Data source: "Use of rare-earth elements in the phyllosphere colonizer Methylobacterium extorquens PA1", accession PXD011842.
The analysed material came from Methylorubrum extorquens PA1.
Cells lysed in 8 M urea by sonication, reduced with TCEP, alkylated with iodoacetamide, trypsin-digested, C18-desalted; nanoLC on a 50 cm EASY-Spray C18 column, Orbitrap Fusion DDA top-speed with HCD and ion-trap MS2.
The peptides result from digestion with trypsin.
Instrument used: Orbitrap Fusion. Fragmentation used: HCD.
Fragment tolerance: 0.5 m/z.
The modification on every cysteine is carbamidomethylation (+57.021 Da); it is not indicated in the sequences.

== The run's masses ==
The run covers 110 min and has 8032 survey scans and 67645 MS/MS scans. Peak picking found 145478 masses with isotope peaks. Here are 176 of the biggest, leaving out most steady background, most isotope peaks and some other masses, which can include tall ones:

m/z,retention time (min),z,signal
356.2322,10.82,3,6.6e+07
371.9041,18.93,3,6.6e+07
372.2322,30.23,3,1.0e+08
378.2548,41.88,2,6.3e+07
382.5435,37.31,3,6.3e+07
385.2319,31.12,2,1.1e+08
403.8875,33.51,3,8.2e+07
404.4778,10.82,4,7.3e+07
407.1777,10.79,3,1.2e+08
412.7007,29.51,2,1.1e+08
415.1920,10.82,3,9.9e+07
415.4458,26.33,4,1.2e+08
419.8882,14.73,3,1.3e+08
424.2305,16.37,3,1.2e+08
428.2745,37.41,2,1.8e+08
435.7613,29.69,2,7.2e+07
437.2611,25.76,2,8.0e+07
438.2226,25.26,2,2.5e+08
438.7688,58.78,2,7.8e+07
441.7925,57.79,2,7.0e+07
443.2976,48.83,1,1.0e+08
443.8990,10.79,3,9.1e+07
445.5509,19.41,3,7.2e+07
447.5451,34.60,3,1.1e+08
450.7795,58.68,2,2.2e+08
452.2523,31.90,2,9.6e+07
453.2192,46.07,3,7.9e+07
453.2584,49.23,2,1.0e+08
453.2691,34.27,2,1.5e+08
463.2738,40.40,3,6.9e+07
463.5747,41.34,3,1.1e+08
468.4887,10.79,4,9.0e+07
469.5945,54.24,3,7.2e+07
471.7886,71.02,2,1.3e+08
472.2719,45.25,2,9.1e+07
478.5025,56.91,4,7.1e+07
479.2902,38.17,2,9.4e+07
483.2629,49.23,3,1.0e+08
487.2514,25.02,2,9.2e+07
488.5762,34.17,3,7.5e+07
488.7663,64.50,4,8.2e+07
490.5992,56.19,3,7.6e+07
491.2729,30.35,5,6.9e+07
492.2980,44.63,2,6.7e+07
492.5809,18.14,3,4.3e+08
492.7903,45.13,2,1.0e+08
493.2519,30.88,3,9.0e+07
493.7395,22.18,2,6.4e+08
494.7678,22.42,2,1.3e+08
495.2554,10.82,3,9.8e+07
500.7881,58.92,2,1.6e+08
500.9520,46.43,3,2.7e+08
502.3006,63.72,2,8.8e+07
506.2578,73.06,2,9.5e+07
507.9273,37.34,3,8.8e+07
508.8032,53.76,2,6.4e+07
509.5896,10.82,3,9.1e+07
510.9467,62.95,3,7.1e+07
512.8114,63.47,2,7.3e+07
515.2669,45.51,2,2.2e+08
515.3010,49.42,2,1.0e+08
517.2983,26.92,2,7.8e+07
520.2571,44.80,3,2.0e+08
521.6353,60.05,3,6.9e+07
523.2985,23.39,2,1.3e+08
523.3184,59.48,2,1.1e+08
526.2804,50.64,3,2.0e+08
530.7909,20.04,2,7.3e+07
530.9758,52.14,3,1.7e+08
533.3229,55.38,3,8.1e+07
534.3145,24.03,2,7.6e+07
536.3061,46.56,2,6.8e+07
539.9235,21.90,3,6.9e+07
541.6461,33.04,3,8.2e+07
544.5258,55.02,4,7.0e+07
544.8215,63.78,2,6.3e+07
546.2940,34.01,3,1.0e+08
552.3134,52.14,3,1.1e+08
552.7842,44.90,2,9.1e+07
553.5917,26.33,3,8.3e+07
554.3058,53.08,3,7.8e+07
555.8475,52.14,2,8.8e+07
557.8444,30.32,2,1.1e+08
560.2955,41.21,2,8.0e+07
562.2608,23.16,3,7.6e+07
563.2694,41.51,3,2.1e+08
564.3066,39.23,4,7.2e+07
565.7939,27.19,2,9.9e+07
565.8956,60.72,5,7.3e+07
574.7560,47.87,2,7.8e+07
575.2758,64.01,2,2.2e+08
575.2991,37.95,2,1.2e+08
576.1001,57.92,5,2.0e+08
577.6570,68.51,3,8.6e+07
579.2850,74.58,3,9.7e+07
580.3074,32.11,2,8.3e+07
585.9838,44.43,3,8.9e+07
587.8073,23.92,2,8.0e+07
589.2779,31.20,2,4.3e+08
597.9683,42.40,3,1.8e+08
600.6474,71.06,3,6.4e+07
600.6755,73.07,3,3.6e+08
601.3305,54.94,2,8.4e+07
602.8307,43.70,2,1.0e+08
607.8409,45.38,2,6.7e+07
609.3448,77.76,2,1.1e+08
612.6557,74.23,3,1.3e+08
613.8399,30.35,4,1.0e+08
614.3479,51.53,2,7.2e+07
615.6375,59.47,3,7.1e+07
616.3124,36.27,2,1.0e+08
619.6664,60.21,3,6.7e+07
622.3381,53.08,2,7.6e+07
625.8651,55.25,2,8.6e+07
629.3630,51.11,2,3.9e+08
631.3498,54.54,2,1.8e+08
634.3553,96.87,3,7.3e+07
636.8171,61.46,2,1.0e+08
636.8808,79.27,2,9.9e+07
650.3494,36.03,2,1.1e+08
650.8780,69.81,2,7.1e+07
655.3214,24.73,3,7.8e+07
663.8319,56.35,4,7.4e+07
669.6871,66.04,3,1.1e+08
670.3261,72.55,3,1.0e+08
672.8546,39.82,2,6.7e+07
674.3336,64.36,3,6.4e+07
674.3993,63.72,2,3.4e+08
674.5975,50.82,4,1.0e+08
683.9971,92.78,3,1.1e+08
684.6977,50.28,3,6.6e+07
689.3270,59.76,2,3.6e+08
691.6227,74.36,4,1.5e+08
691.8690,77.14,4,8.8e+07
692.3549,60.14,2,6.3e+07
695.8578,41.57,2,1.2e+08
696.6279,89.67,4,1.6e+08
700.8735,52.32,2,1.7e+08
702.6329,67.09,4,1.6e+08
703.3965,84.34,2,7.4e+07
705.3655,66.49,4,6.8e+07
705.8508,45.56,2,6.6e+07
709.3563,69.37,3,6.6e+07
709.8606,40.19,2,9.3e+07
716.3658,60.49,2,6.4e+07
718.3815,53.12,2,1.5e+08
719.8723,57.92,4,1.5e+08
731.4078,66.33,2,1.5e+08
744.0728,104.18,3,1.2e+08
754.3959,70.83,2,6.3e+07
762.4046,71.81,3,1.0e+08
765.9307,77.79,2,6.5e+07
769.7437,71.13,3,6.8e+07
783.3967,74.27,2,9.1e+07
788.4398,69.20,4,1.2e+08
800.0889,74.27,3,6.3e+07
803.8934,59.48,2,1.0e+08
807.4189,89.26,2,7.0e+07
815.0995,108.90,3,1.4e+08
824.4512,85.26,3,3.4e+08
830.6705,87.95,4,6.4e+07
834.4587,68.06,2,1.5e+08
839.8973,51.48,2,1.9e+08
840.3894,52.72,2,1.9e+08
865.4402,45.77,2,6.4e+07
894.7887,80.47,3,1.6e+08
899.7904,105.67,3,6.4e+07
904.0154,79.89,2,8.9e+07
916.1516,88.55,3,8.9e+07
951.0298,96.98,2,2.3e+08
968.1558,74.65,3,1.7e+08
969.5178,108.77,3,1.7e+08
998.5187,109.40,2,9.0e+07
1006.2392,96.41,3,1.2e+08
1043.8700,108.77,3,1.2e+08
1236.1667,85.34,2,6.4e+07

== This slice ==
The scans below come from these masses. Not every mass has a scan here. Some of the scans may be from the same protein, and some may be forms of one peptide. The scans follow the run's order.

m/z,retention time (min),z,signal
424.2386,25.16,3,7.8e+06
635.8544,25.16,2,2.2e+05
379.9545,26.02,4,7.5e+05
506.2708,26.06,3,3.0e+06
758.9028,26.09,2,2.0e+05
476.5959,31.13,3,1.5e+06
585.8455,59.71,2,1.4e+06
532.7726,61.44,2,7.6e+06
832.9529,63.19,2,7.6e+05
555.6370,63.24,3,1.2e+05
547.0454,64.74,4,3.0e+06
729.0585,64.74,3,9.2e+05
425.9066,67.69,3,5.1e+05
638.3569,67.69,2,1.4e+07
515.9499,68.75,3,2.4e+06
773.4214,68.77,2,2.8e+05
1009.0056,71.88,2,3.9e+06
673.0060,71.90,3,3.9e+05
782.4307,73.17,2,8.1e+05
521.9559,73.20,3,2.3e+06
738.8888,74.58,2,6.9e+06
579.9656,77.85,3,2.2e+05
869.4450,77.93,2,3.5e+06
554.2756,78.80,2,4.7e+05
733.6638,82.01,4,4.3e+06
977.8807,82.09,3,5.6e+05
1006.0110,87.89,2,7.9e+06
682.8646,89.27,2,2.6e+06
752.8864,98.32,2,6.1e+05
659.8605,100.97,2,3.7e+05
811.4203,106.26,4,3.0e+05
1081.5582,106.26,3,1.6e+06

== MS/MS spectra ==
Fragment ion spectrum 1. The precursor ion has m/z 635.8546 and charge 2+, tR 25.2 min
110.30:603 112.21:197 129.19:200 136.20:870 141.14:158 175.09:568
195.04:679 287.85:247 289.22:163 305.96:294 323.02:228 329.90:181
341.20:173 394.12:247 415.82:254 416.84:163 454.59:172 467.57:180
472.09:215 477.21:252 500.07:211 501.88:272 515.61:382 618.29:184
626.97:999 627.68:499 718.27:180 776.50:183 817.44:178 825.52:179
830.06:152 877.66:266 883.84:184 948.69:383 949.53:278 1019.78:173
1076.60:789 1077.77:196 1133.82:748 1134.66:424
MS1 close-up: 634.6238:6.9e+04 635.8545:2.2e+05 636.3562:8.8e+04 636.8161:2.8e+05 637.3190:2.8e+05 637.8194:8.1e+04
Marked peaks: 175.09 y1+ | 776.50 y7+ | 877.66 y8+ | 948.69 y9+ | 1019.78 y10+ | 1076.60 y11+ | 1133.82 y12+ | 195.04 b2+ | 323.02 b4+ | 394.12 b5+ | 477.21 b6-H2O+ | 626.97 precursor-H2O++ | 627.68 precursor-NH3++ | 949.53 y9+ iso1 | 1077.77 y11+ iso1 | 1134.66 y12+ iso1
Likeliest peptide: HGGAATAAAFLKR (prob. 99%)
Source protein: Probable cytosol aminopeptidase (pepA, A9VXD6, Methylorubrum extorquens)

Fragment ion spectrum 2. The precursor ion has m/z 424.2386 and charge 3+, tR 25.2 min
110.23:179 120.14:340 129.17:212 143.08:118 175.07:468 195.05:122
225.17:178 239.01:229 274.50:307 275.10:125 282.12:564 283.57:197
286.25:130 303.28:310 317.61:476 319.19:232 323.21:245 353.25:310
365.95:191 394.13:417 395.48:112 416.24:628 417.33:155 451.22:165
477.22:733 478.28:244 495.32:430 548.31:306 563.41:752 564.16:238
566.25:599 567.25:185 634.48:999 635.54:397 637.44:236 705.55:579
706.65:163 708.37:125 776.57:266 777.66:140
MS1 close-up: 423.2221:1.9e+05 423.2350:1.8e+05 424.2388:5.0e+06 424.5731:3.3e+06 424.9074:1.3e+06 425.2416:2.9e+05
Same neutral mass as scan 1, at another charge and at about the same time. Shared peaks include that scan's b2+, b4+, b5+, y1+ and y7+.
Marked peaks: 175.07 y1+ | 303.28 y2+ | 416.24 y3+ | 563.41 y4+ | 634.48 y5+ | 705.55 y6+ | 353.25 y6++ | 776.57 y7+ | 195.05 b2+ | 323.21 b4+ | 394.13 b5+ | 495.32 b6+ | 566.25 b7+ | 283.57 b7++ | 637.44 b8+ | 319.19 b8++ | 708.37 b9+ | 286.25 y2-NH3+ | 110.23 immonium H | 120.14 immonium F | 417.33 y3+ iso1 | 567.25 b7+ iso1 | 635.54 y5+ iso1 | 706.65 y6+ iso1 | 777.66 y7+ iso1
Likeliest peptide: HGGAATAAAFLKR (prob. 99%)
Source protein: Probable cytosol aminopeptidase (pepA, A9VXD6, Methylorubrum extorquens)

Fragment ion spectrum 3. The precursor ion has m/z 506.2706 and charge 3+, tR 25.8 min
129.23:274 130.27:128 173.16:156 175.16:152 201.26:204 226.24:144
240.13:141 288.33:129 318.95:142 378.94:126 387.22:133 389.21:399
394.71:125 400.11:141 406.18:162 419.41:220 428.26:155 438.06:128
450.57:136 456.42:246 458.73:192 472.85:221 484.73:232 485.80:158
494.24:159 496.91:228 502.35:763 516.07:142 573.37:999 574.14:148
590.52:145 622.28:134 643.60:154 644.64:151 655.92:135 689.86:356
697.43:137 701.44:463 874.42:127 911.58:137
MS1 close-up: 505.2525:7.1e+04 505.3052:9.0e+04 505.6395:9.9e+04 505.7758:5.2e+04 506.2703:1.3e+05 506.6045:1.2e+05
Marked peaks: 175.16 y1+ | 288.33 y2+ | 389.21 y3+ | 502.35 y4+ | 573.37 y5+ | 701.44 y7+ | 387.22 y8++ | 129.23 b2++ | 472.85 b9++ | 428.26 b8-H2O++
Likeliest peptide: KKDEDEAGAALTLR (prob. 99%)
Source protein: Probable cytosol aminopeptidase (pepA, A9VXD6, Methylorubrum extorquens)

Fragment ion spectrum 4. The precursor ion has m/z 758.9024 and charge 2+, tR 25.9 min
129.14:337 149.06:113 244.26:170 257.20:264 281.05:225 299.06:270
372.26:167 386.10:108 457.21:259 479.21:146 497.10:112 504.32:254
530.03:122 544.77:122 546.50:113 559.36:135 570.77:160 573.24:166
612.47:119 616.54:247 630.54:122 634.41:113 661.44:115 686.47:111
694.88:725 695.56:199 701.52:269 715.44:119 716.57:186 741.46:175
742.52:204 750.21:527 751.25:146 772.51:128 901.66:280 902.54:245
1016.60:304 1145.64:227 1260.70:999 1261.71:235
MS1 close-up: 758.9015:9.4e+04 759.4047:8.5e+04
Marked peaks: 701.52 y7+ | 772.51 y8+ | 901.66 y9+ | 1016.60 y10+ | 1145.64 y11+ | 1260.70 y12+ | 694.88 y13++ | 257.20 b2+ | 372.26 b3+ | 573.24 y11++ or y5+ | 750.21 precursor-H2O++ | 1261.71 y12+ iso1
Likeliest peptide: KKDEDEAGAALTLR (prob. 99%)
Source protein: Probable cytosol aminopeptidase (pepA, A9VXD6, Methylorubrum extorquens)

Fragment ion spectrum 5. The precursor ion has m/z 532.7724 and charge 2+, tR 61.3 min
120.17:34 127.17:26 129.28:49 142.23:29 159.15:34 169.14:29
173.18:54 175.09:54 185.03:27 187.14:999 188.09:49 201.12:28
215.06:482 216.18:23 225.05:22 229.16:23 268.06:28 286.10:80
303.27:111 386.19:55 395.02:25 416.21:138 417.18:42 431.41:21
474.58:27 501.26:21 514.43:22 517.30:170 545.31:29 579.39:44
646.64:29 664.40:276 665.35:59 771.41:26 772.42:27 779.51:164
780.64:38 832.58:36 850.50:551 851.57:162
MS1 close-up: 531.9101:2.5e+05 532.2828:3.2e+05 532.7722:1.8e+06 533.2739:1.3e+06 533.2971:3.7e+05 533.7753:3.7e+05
Marked peaks: 175.09 y1+ | 303.27 y3+ | 416.21 y4+ | 517.30 y5+ | 664.40 y6+ | 779.51 y7+ | 850.50 y8+ | 215.06 b2+ | 229.16 y2-NH3+ | 268.06 b3-H2O+ | 187.14 a2+ | 120.17 immonium F | 417.18 y4+ iso1 | 665.35 y6+ iso1 | 780.64 y7+ iso1 | 851.57 y8+ iso1
Likeliest peptide: DVADFTLGAR (prob. 99%)
Source protein: Probable cytosol aminopeptidase (pepA, A9VXD6, Methylorubrum extorquens)

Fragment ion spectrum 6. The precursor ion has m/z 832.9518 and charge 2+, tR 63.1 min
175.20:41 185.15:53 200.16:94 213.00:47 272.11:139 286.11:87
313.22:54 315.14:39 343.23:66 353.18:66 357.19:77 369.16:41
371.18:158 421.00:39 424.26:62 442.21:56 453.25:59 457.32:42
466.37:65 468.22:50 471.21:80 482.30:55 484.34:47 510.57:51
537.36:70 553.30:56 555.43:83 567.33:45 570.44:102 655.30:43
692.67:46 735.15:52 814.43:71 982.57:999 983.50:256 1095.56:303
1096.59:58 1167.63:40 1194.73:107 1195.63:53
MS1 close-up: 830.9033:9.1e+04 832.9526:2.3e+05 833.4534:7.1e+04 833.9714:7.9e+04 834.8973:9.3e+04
Marked peaks: 175.20 y1+ | 814.43 y8+ | 982.57 y10+ | 1095.56 y11+ | 1194.73 y12+ | 200.16 b2+ | 471.21 b5+ | 570.44 b6+ | 272.11 y2-H2O+ | 343.23 y3-H2O+ | 453.25 b5-H2O+ | 553.30 b6-NH3+ | 983.50 y10+ iso1 | 1096.59 y11+ iso1 | 1195.63 y12+ iso1
Likeliest peptide: AQSALVLPAPAGVEADR (prob. 90%)
Source protein: Probable cytosol aminopeptidase (pepA, A9VXD6, Methylorubrum extorquens)

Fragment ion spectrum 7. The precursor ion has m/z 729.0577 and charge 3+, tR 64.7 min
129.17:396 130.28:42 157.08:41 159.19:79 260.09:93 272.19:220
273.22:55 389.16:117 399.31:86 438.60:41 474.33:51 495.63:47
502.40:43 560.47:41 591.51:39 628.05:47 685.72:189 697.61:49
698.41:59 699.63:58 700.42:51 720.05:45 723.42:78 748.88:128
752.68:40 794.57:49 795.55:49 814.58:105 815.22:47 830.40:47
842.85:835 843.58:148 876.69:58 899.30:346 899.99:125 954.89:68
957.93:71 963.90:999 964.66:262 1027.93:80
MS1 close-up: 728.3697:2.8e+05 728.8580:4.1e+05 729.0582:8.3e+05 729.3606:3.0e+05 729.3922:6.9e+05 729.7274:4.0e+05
Marked peaks: 272.19 y2+ | 628.05 y12++ | 720.05 y14++ | 748.88 y15++ | 842.85 y17++ | 899.30 y18++ | 963.90 y19++ | 1027.93 y20++ | 685.72 y20+++ | 260.09 b2+ | 389.16 b3+ | 502.40 b4+ | 815.22 b17++ | 157.08 y1-H2O+
Likeliest peptide: MKEIGMGALLAVAQGSAREPR (prob. 99%)
Source protein: Probable cytosol aminopeptidase (pepA, A9VXD6, Methylorubrum extorquens)

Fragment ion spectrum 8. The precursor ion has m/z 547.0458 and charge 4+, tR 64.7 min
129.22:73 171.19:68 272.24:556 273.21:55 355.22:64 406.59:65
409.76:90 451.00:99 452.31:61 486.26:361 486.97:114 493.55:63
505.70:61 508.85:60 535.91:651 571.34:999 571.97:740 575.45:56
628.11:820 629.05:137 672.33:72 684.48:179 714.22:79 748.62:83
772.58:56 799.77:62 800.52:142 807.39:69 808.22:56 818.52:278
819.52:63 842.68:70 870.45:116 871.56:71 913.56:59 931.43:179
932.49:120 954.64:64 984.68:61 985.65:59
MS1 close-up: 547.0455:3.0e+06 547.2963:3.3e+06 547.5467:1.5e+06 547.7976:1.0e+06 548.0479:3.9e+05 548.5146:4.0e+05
Same neutral mass as scan 7, in a different charge state and at about the same time. Shared peaks include that scan's y2+, y12++, y15++ and y17++.
Marked peaks: 272.24 y2+ | 772.58 y7+ | 486.26 y9++ | 535.91 y10++ | 571.34 y11++ | 628.11 y12++ | 684.48 y13++ | 748.62 y15++ | 842.68 y17++ | 818.52 b8+ | 409.76 b8++ | 931.43 b9+ | 672.33 b6-H2O+ | 800.52 b8-H2O+ | 913.56 b9-H2O+ | 451.00 y8++ or y13-H2O+++ | 819.52 b8+ iso1 | 932.49 b9+ iso1
Likeliest peptide: MKEIGMGALLAVAQGSAREPR (prob. 99%)
Source protein: Probable cytosol aminopeptidase (pepA, A9VXD6, Methylorubrum extorquens)

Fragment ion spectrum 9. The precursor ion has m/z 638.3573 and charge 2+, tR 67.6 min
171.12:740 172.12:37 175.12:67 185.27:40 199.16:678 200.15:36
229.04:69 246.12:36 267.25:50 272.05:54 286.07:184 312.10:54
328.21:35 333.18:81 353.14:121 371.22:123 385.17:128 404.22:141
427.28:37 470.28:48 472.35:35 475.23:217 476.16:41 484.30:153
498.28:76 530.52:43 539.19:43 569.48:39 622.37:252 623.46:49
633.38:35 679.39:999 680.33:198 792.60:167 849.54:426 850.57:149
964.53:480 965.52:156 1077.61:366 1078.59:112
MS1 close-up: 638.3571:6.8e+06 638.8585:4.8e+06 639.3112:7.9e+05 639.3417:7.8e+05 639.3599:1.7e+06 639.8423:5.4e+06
Marked peaks: 175.12 y1+ | 246.12 y2+ | 333.18 y3+ | 404.22 y4+ | 475.23 y5+ | 622.37 y6+ | 679.39 y7+ | 792.60 y8+ | 849.54 y9+ | 964.53 y10+ | 1077.61 y11+ | 199.16 b2+ | 427.28 b4+ | 484.30 b5+ | 171.12 a2+ | 569.48 a6+ | 476.16 y5+ iso1 | 623.46 y6+ iso1 | 680.33 y7+ iso1 | 850.57 y9+ iso1 | 965.52 y10+ iso1 | 1078.59 y11+ iso1
Likeliest peptide: VVIDGLGFAASAR (prob. 99%)
Source protein: Probable cytosol aminopeptidase (pepA, A9VXD6, Methylorubrum extorquens)

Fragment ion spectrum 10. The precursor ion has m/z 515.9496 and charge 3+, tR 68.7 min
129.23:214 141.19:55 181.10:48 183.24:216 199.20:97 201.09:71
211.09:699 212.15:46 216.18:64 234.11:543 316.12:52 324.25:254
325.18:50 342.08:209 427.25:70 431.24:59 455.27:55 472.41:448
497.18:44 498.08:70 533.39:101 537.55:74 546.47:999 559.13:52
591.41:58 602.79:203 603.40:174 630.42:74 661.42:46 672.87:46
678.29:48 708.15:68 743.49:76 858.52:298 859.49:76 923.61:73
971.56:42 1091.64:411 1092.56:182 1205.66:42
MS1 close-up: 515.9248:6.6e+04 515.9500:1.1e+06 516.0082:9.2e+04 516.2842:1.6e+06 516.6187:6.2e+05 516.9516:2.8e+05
Marked peaks: 234.11 y2+ | 533.39 y5+ | 661.42 y6+ | 923.61 y8+ | 498.08 y9++ | 1091.64 y10+ | 546.47 y10++ | 602.79 y11++ | 708.15 y13++ | 472.41 y13+++ | 342.08 b3+ | 455.27 b4+ | 129.23 y1-H2O+ | 216.18 y2-H2O+ | 537.55 y10-H2O++ | 211.09 b2-H2O+ | 324.25 b3-H2O+ | 201.09 a2+ | 1092.56 y10+ iso1
Likeliest peptide: MPLIPAFDKAIDSK (prob. 99%)
Source protein: Probable cytosol aminopeptidase (pepA, A9VXD6, Methylorubrum extorquens)

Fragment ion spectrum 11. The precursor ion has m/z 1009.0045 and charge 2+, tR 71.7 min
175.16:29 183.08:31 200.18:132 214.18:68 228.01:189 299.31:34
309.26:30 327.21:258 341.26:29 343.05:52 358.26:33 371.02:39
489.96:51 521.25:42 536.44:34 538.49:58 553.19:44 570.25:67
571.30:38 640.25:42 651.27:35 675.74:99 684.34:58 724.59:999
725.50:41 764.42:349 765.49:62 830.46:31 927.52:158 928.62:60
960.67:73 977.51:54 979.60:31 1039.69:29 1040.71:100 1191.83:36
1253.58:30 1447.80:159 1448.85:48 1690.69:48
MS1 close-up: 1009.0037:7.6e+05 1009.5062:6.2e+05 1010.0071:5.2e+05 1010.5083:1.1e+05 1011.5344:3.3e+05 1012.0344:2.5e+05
Marked peaks: 175.16 y1+ | 538.49 y4+ | 927.52 y7+ | 1040.71 y8+ | 675.74 y11++ | 1447.80 y12+ | 724.59 y12++ | 1690.69 y14+ | 228.01 b2+ | 327.21 b3+ | 570.25 b5+ | 977.51 b9+ | 521.25 y4-NH3+ | 309.26 b3-H2O+ | 553.19 b5-NH3+ | 960.67 b9-NH3+ | 200.18 a2+ | 299.31 a3+ | 764.42 y6+ or b7+ | 928.62 y7+ iso1 | 1448.85 y12+ iso1
Likeliest peptide: NLVNEPPNVLYPEEYAR (prob. 99%)
Source protein: Probable cytosol aminopeptidase (pepA, A9VXD6, Methylorubrum extorquens)

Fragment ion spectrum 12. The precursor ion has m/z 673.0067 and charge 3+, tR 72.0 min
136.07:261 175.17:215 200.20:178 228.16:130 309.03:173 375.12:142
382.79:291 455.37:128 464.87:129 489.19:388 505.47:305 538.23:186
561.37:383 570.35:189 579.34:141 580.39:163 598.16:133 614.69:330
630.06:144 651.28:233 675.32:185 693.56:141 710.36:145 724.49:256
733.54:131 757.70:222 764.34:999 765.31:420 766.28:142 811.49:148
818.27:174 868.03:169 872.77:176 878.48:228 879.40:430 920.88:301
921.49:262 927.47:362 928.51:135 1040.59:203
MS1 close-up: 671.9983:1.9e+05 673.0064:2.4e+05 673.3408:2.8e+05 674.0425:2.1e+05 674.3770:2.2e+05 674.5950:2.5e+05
The same neutral mass as scan 11, at another charge and at about the same time. Recurring here: scan 11's b2+, y1+, y4+, y7+, y8+ and y12++.
Marked peaks: 175.17 y1+ | 538.23 y4+ | 927.47 y7+ | 1040.59 y8+ | 724.49 y12++ | 228.16 b2+ | 878.48 b8+ | 489.19 b9++ | 561.37 y9-H2O++ | 200.20 a2+ | 382.79 y6++ or b7++ | 570.35 b5+ or y9++ | 764.34 y6+ or b7+ | 136.07 immonium Y | 928.51 y7+ iso1
Likeliest peptide: NLVNEPPNVLYPEEYAR (prob. 99%)
Source protein: Probable cytosol aminopeptidase (pepA, A9VXD6, Methylorubrum extorquens)

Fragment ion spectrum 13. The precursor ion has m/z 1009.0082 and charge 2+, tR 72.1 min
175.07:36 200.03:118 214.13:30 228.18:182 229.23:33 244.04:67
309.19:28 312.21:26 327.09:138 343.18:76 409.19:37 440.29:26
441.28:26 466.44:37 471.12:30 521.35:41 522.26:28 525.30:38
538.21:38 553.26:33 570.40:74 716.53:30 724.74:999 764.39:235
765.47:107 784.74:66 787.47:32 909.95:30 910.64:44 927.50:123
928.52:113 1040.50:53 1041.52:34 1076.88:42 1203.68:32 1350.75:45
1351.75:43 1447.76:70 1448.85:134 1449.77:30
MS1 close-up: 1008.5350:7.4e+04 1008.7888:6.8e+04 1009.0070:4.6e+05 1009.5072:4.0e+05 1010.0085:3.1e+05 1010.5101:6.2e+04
Same neutral mass as scan 12, at another charge and at about the same time. Shared peaks include that scan's b2+, y1+, y4+, y7+, y8+ and y12++.
Marked peaks: 175.07 y1+ | 409.19 y3+ | 538.21 y4+ | 927.50 y7+ | 1040.50 y8+ | 1447.76 y12+ | 724.74 y12++ | 228.18 b2+ | 327.09 b3+ | 441.28 b4+ | 309.19 b3-H2O+ | 553.26 b5-NH3+ | 200.03 a2+ | 764.39 y6+ or b7+ | 1041.52 y8+ iso1
Likeliest peptide: NLVNEPPNVLYPEEYAR (prob. 99%)
Source protein: Probable cytosol aminopeptidase (pepA, A9VXD6, Methylorubrum extorquens)

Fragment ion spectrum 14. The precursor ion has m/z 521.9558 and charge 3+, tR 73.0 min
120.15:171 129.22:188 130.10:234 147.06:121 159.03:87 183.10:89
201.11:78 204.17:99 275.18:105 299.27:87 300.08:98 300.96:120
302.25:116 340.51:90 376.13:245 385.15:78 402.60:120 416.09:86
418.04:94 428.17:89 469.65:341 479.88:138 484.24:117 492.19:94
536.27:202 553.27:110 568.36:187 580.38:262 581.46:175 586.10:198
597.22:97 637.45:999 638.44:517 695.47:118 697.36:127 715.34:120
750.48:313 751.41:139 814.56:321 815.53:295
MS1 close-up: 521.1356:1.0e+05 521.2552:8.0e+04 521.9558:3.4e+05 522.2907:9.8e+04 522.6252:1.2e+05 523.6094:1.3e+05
Marked peaks: 147.06 y1+ | 204.17 y2+ | 275.18 y3+ | 580.38 y6+ | 637.45 y7+ | 750.48 y8+ | 428.17 b4+ | 715.34 b6+ | 814.56 b7+ | 130.10 y1-NH3+ | 183.10 b2-NH3+ | 697.36 b6-H2O+ | 586.10 b11-H2O++ | 376.13 y4+ or y8++ | 120.15 immonium F | 159.03 immonium W | 638.44 y7+ iso1 | 751.41 y8+ iso1
Likeliest peptide: AKIDWTVLGGFTAGK (prob. 99%)
Source protein: Probable cytosol aminopeptidase (pepA, A9VXD6, Methylorubrum extorquens)

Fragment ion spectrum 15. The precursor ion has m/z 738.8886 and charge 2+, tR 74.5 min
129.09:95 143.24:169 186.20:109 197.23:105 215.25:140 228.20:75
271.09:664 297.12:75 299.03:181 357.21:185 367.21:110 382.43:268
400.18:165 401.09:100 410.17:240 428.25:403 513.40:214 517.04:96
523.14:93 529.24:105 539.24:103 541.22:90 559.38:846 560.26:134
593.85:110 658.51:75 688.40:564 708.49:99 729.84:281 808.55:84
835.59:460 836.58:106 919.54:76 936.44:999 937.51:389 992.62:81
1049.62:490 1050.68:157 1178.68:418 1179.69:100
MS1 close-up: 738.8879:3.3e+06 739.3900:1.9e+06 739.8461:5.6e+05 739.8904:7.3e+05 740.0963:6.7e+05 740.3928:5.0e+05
Marked peaks: 559.38 y5+ | 688.40 y6+ | 835.59 y7+ | 936.44 y8+ | 1049.62 y9+ | 1178.68 y10+ | 129.09 b2+ | 186.20 b3+ | 428.25 b5+ | 541.22 b6+ | 919.54 y8-NH3+ | 410.17 b5-H2O+ | 400.18 a5+ | 513.40 a6+ | 729.84 precursor-H2O++ | 560.26 y5+ iso1 | 836.58 y7+ iso1 | 937.51 y8+ iso1 | 1050.68 y9+ iso1 | 1179.69 y10+ iso1
Likeliest peptide: AGGIEITFEPLSSR (prob. 99%)
Source protein: Probable cytosol aminopeptidase (pepA, A9VXD6, Methylorubrum extorquens)

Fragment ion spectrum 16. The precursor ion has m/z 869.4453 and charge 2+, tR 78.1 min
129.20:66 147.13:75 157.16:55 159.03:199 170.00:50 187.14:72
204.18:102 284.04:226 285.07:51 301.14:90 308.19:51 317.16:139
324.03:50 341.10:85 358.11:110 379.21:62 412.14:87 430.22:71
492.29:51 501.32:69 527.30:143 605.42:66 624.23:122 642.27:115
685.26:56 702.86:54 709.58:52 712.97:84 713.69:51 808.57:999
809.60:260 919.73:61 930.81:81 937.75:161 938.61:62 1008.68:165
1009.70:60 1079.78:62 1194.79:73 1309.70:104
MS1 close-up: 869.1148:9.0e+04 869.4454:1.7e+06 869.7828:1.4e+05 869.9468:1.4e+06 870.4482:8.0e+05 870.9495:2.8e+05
Marked peaks: 147.13 y1+ | 204.18 y2+ | 317.16 y3+ | 430.22 y4+ | 501.32 y5+ | 808.57 y8+ | 937.75 y9+ | 1008.68 y10+ | 1079.78 y11+ | 1194.79 y12+ | 1309.70 y13+ | 301.14 b2+ | 358.11 b3+ | 129.20 y1-H2O+ | 187.14 y2-NH3+ | 919.73 y9-H2O+ | 284.04 b2-NH3+ | 341.10 b3-NH3+ | 412.14 b4-NH3+ | 527.30 b5-NH3+ | 642.27 b6-NH3+ | 809.60 y8+ iso1 | 938.61 y9+ iso1 | 1009.70 y10+ iso1
Likeliest peptide: WNGADDAAEPPLALIGK (prob. 99%)
Source protein: Probable cytosol aminopeptidase (pepA, A9VXD6, Methylorubrum extorquens)

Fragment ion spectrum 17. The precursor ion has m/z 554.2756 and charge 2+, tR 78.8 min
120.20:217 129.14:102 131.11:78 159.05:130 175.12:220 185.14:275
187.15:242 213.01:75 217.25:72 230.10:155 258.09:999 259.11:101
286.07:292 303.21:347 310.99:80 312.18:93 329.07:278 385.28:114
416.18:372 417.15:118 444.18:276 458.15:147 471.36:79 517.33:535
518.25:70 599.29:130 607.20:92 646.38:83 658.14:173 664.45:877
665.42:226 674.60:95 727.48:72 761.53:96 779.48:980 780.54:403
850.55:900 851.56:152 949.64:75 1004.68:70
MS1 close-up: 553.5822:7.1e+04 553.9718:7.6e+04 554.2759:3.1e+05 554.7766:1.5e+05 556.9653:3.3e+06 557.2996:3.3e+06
Compared with scan 5, this peptide measures about 43.01 Da heavier. Shared peaks include scan 5's y1+, y3+, y4+, y5+, y6+, y7+ and y8+. Shifted by that mass: that scan's b2+ to 258.09.
Marked peaks: 175.12 y1+ | 303.21 y3+ | 416.18 y4+ | 517.33 y5+ | 664.45 y6+ | 779.48 y7+ | 850.55 y8+ | 949.64 y9+ | 159.05 b1+ | 258.09 b2+ | 329.07 b3+ | 444.18 b4+ | 286.07 y3-NH3+ | 646.38 y6-H2O+ | 312.18 b3-NH3+ | 131.11 a1+ | 230.10 a2+ | 120.20 immonium F | 417.15 y4+ iso1 | 518.25 y5+ iso1 | 665.42 y6+ iso1 | 780.54 y7+ iso1 | 851.56 y8+ iso1
Likeliest peptide: [Carbamyl]-DVADFTLGAR (prob. 90%)
Source protein: Probable cytosol aminopeptidase (pepA, A9VXD6, Methylorubrum extorquens)

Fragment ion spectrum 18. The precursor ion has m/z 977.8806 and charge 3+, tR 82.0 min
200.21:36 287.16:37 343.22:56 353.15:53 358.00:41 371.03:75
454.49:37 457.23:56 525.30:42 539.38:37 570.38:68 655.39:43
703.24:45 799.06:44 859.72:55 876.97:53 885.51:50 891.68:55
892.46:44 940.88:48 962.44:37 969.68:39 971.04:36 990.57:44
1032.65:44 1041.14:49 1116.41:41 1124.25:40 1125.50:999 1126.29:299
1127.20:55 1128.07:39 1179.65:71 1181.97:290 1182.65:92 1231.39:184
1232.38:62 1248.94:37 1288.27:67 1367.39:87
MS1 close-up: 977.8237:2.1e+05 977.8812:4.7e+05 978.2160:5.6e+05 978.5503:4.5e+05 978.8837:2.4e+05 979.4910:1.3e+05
Marked peaks: 1041.14 y20++ | 1125.50 y22++ | 1181.97 y23++ | 1231.39 y24++ | 200.21 b2+ | 287.16 b3+ | 358.00 b4+ | 570.38 b6+ | 655.39 a7+
Likeliest peptide: AQSALVLPAPAGVEADRLVVIGLGSEKDR (prob. 90%)
Source protein: Probable cytosol aminopeptidase (pepA, A9VXD6, Methylorubrum extorquens)

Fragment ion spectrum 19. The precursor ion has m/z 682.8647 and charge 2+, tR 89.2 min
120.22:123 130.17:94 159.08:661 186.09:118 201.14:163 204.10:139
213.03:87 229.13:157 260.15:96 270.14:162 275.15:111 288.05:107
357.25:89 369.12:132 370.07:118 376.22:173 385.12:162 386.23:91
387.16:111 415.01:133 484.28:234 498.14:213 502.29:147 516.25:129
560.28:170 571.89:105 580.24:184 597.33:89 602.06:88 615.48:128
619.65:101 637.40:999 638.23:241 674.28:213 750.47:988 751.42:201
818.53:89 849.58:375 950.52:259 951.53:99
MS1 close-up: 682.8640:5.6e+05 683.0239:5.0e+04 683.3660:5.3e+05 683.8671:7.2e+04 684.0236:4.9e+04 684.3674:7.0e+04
Against scan 14, the neutral mass is about 199.13 Da lighter. Recurring here: that scan's y2+, y3+, y6+, y7+ and y8+. Moved by the same mass: scan 14's b4+ to 229.13 (b2+ here), b6+ to 516.25 (b4+ here), b7+ to 615.48 (b5+ here).
Marked peaks: 204.10 y2+ | 275.15 y3+ | 376.22 y4+ | 580.24 y6+ | 637.40 y7+ | 750.47 y8+ | 849.58 y9+ | 950.52 y10+ | 229.13 b2+ | 415.01 b3+ | 516.25 b4+ | 615.48 b5+ | 130.17 y1-NH3+ | 186.09 y2-H2O+ | 498.14 b4-H2O+ | 597.33 b5-H2O+ | 201.14 a2+ | 387.16 a3+ | 120.22 immonium F | 159.08 immonium W | 638.23 y7+ iso1 | 751.42 y8+ iso1 | 951.53 y10+ iso1
Likeliest peptide: IDWTVLGGFTAGK (prob. 99%)
Source protein: Probable cytosol aminopeptidase (pepA, A9VXD6, Methylorubrum extorquens)

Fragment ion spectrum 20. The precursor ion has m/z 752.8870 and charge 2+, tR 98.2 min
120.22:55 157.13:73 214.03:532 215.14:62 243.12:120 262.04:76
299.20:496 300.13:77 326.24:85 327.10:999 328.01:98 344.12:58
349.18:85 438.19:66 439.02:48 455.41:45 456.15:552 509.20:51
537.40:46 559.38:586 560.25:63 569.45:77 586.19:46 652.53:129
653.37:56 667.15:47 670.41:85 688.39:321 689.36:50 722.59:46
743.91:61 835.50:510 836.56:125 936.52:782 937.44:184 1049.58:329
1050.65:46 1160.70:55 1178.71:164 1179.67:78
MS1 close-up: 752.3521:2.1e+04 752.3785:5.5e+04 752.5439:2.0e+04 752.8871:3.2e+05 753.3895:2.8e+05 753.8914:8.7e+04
Compared with scan 15, the neutral mass is about 28.00 Da heavier. Recurring here: scan 15's y5+, y6+, y7+, y8+, y9+ and y10+. Shifted by that mass: scan 15's b3+ to 214.03, b5+ to 456.15, b6+ to 569.45.
Marked peaks: 262.04 y2+ | 349.18 y3+ | 559.38 y5+ | 688.39 y6+ | 835.50 y7+ | 936.52 y8+ | 1049.58 y9+ | 1178.71 y10+ | 214.03 b3+ | 327.10 b4+ | 456.15 b5+ | 569.45 b6+ | 670.41 b7+ | 1160.70 y10-H2O+ | 438.19 b5-H2O+ | 299.20 a4+ | 743.91 precursor-H2O++ | 120.22 immonium F | 560.25 y5+ iso1 | 689.36 y6+ iso1 | 836.56 y7+ iso1 | 937.44 y8+ iso1 | 1050.65 y9+ iso1 | 1179.67 y10+ iso1
Likeliest peptide: [Formyl]-AGGIEITFEPLSSR (prob. 85%)
Source protein: Probable cytosol aminopeptidase (pepA, A9VXD6, Methylorubrum extorquens)

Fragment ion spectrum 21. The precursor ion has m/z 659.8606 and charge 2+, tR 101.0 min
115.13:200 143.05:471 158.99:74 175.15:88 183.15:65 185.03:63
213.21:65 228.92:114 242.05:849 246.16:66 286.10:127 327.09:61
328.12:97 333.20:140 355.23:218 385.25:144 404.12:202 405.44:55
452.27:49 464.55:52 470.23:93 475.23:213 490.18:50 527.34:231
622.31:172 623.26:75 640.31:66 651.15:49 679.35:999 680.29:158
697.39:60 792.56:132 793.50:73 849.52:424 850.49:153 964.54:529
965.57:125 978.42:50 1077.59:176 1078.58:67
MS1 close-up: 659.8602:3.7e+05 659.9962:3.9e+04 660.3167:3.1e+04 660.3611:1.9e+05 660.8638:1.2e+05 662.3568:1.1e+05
Relative to scan 9, this peptide measures about 43.01 Da heavier. Shared peaks include scan 9's y4+, y5+, y6+, y7+, y8+, y9+, y10+ and y11+. Moved by the same mass: that scan's b2+ to 242.05, b4+ to 470.23, b5+ to 527.34.
Marked peaks: 175.15 y1+ | 246.16 y2+ | 333.20 y3+ | 404.12 y4+ | 475.23 y5+ | 622.31 y6+ | 679.35 y7+ | 792.56 y8+ | 849.52 y9+ | 964.54 y10+ | 1077.59 y11+ | 143.05 b1+ | 242.05 b2+ | 355.23 b3+ | 470.23 b4+ | 527.34 b5+ | 640.31 b6+ | 697.39 b7+ | 452.27 b4-H2O+ | 115.13 a1+ | 327.09 a3+ | 623.26 y6+ iso1 | 680.29 y7+ iso1 | 793.50 y8+ iso1 | 850.49 y9+ iso1 | 965.57 y10+ iso1 | 1078.58 y11+ iso1
Likeliest peptide: [Carbamyl]-VVIDGLGFAASAR (prob. 85%)
Source protein: Probable cytosol aminopeptidase (pepA, A9VXD6, Methylorubrum extorquens)

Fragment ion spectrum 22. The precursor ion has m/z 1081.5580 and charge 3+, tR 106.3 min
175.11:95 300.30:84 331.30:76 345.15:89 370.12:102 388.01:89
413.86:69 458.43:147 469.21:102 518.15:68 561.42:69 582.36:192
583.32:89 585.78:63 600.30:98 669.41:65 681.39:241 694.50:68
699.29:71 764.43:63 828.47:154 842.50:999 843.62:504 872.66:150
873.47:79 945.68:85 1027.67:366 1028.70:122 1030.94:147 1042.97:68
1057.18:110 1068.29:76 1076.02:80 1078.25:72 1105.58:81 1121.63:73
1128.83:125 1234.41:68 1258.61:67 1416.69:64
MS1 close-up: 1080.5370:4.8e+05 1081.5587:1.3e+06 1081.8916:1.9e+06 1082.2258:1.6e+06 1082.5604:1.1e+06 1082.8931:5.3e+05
Marked peaks: 175.11 y1+ | 345.15 y3+ | 458.43 y4+ | 842.50 y8+ | 1027.67 y10+ | 388.01 b5+ | 600.30 b7+ | 699.29 b8+ | 945.68 b10+ | 1416.69 b15+ | 370.12 b5-H2O+ | 582.36 b7-H2O+ | 681.39 b8-H2O+ | 1042.97 b23-H2O++ | 828.47 b9-H2O+ or b18-H2O++ | 583.32 b7-H2O+ iso1 | 843.62 y8+ iso1 | 1028.70 y10+ iso1
Likeliest peptide: GTGGDLVVFVGDDLALSGAASEALGQPGTELVAR (prob. 90%)
Source protein: Probable cytosol aminopeptidase (pepA, A9VXD6, Methylorubrum extorquens)

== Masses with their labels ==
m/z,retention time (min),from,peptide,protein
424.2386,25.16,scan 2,HGGAATAAAFLKR,pepA
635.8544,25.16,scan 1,HGGAATAAAFLKR,pepA
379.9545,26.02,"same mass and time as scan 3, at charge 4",KKDEDEAGAALTLR,pepA
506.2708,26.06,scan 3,KKDEDEAGAALTLR,pepA
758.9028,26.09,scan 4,KKDEDEAGAALTLR,pepA
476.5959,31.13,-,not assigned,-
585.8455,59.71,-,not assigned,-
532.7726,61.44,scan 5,DVADFTLGAR,pepA
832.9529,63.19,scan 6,AQSALVLPAPAGVEADR,pepA
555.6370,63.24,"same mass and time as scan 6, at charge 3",AQSALVLPAPAGVEADR,pepA
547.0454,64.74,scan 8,MKEIGMGALLAVAQGSAREPR,pepA
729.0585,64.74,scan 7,MKEIGMGALLAVAQGSAREPR,pepA
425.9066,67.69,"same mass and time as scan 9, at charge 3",VVIDGLGFAASAR,pepA
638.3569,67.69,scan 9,VVIDGLGFAASAR,pepA
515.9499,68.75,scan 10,MPLIPAFDKAIDSK,pepA
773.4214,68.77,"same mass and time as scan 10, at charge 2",MPLIPAFDKAIDSK,pepA
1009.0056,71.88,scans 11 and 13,NLVNEPPNVLYPEEYAR,pepA
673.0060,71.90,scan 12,NLVNEPPNVLYPEEYAR,pepA
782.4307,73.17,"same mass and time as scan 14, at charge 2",AKIDWTVLGGFTAGK,pepA
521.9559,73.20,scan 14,AKIDWTVLGGFTAGK,pepA
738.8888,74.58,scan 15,AGGIEITFEPLSSR,pepA
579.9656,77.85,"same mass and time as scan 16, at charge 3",WNGADDAAEPPLALIGK,pepA
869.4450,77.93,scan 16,WNGADDAAEPPLALIGK,pepA
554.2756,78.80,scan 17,[Carbamyl]-DVADFTLGAR,pepA
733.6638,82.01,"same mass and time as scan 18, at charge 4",AQSALVLPAPAGVEADRLVVIGLGSEKDR,pepA
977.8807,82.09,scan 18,AQSALVLPAPAGVEADRLVVIGLGSEKDR,pepA
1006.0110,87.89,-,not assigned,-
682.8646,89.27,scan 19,IDWTVLGGFTAGK,pepA
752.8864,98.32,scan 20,[Formyl]-AGGIEITFEPLSSR,pepA
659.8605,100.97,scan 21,[Carbamyl]-VVIDGLGFAASAR,pepA
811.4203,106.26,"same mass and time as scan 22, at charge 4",GTGGDLVVFVGDDLALSGAASEALGQPGTELVAR,pepA
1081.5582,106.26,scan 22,GTGGDLVVFVGDDLALSGAASEALGQPGTELVAR,pepA

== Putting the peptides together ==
- Scans 1, 2, 3, 4, 5, 6, 7, 8, 9, 10, 11, 12, 13, 14, 15, 16, 17, 18, 19, 20, 21 and 22: 14 peptides of Probable cytosol aminopeptidase (pepA, A9VXD6, Methylorubrum extorquens). These scans cover residues 2-49, 60-103, 111-133, 146-159, 185-201, 221-241, 247-263, 414-427 and 438-450 of its 497 residues.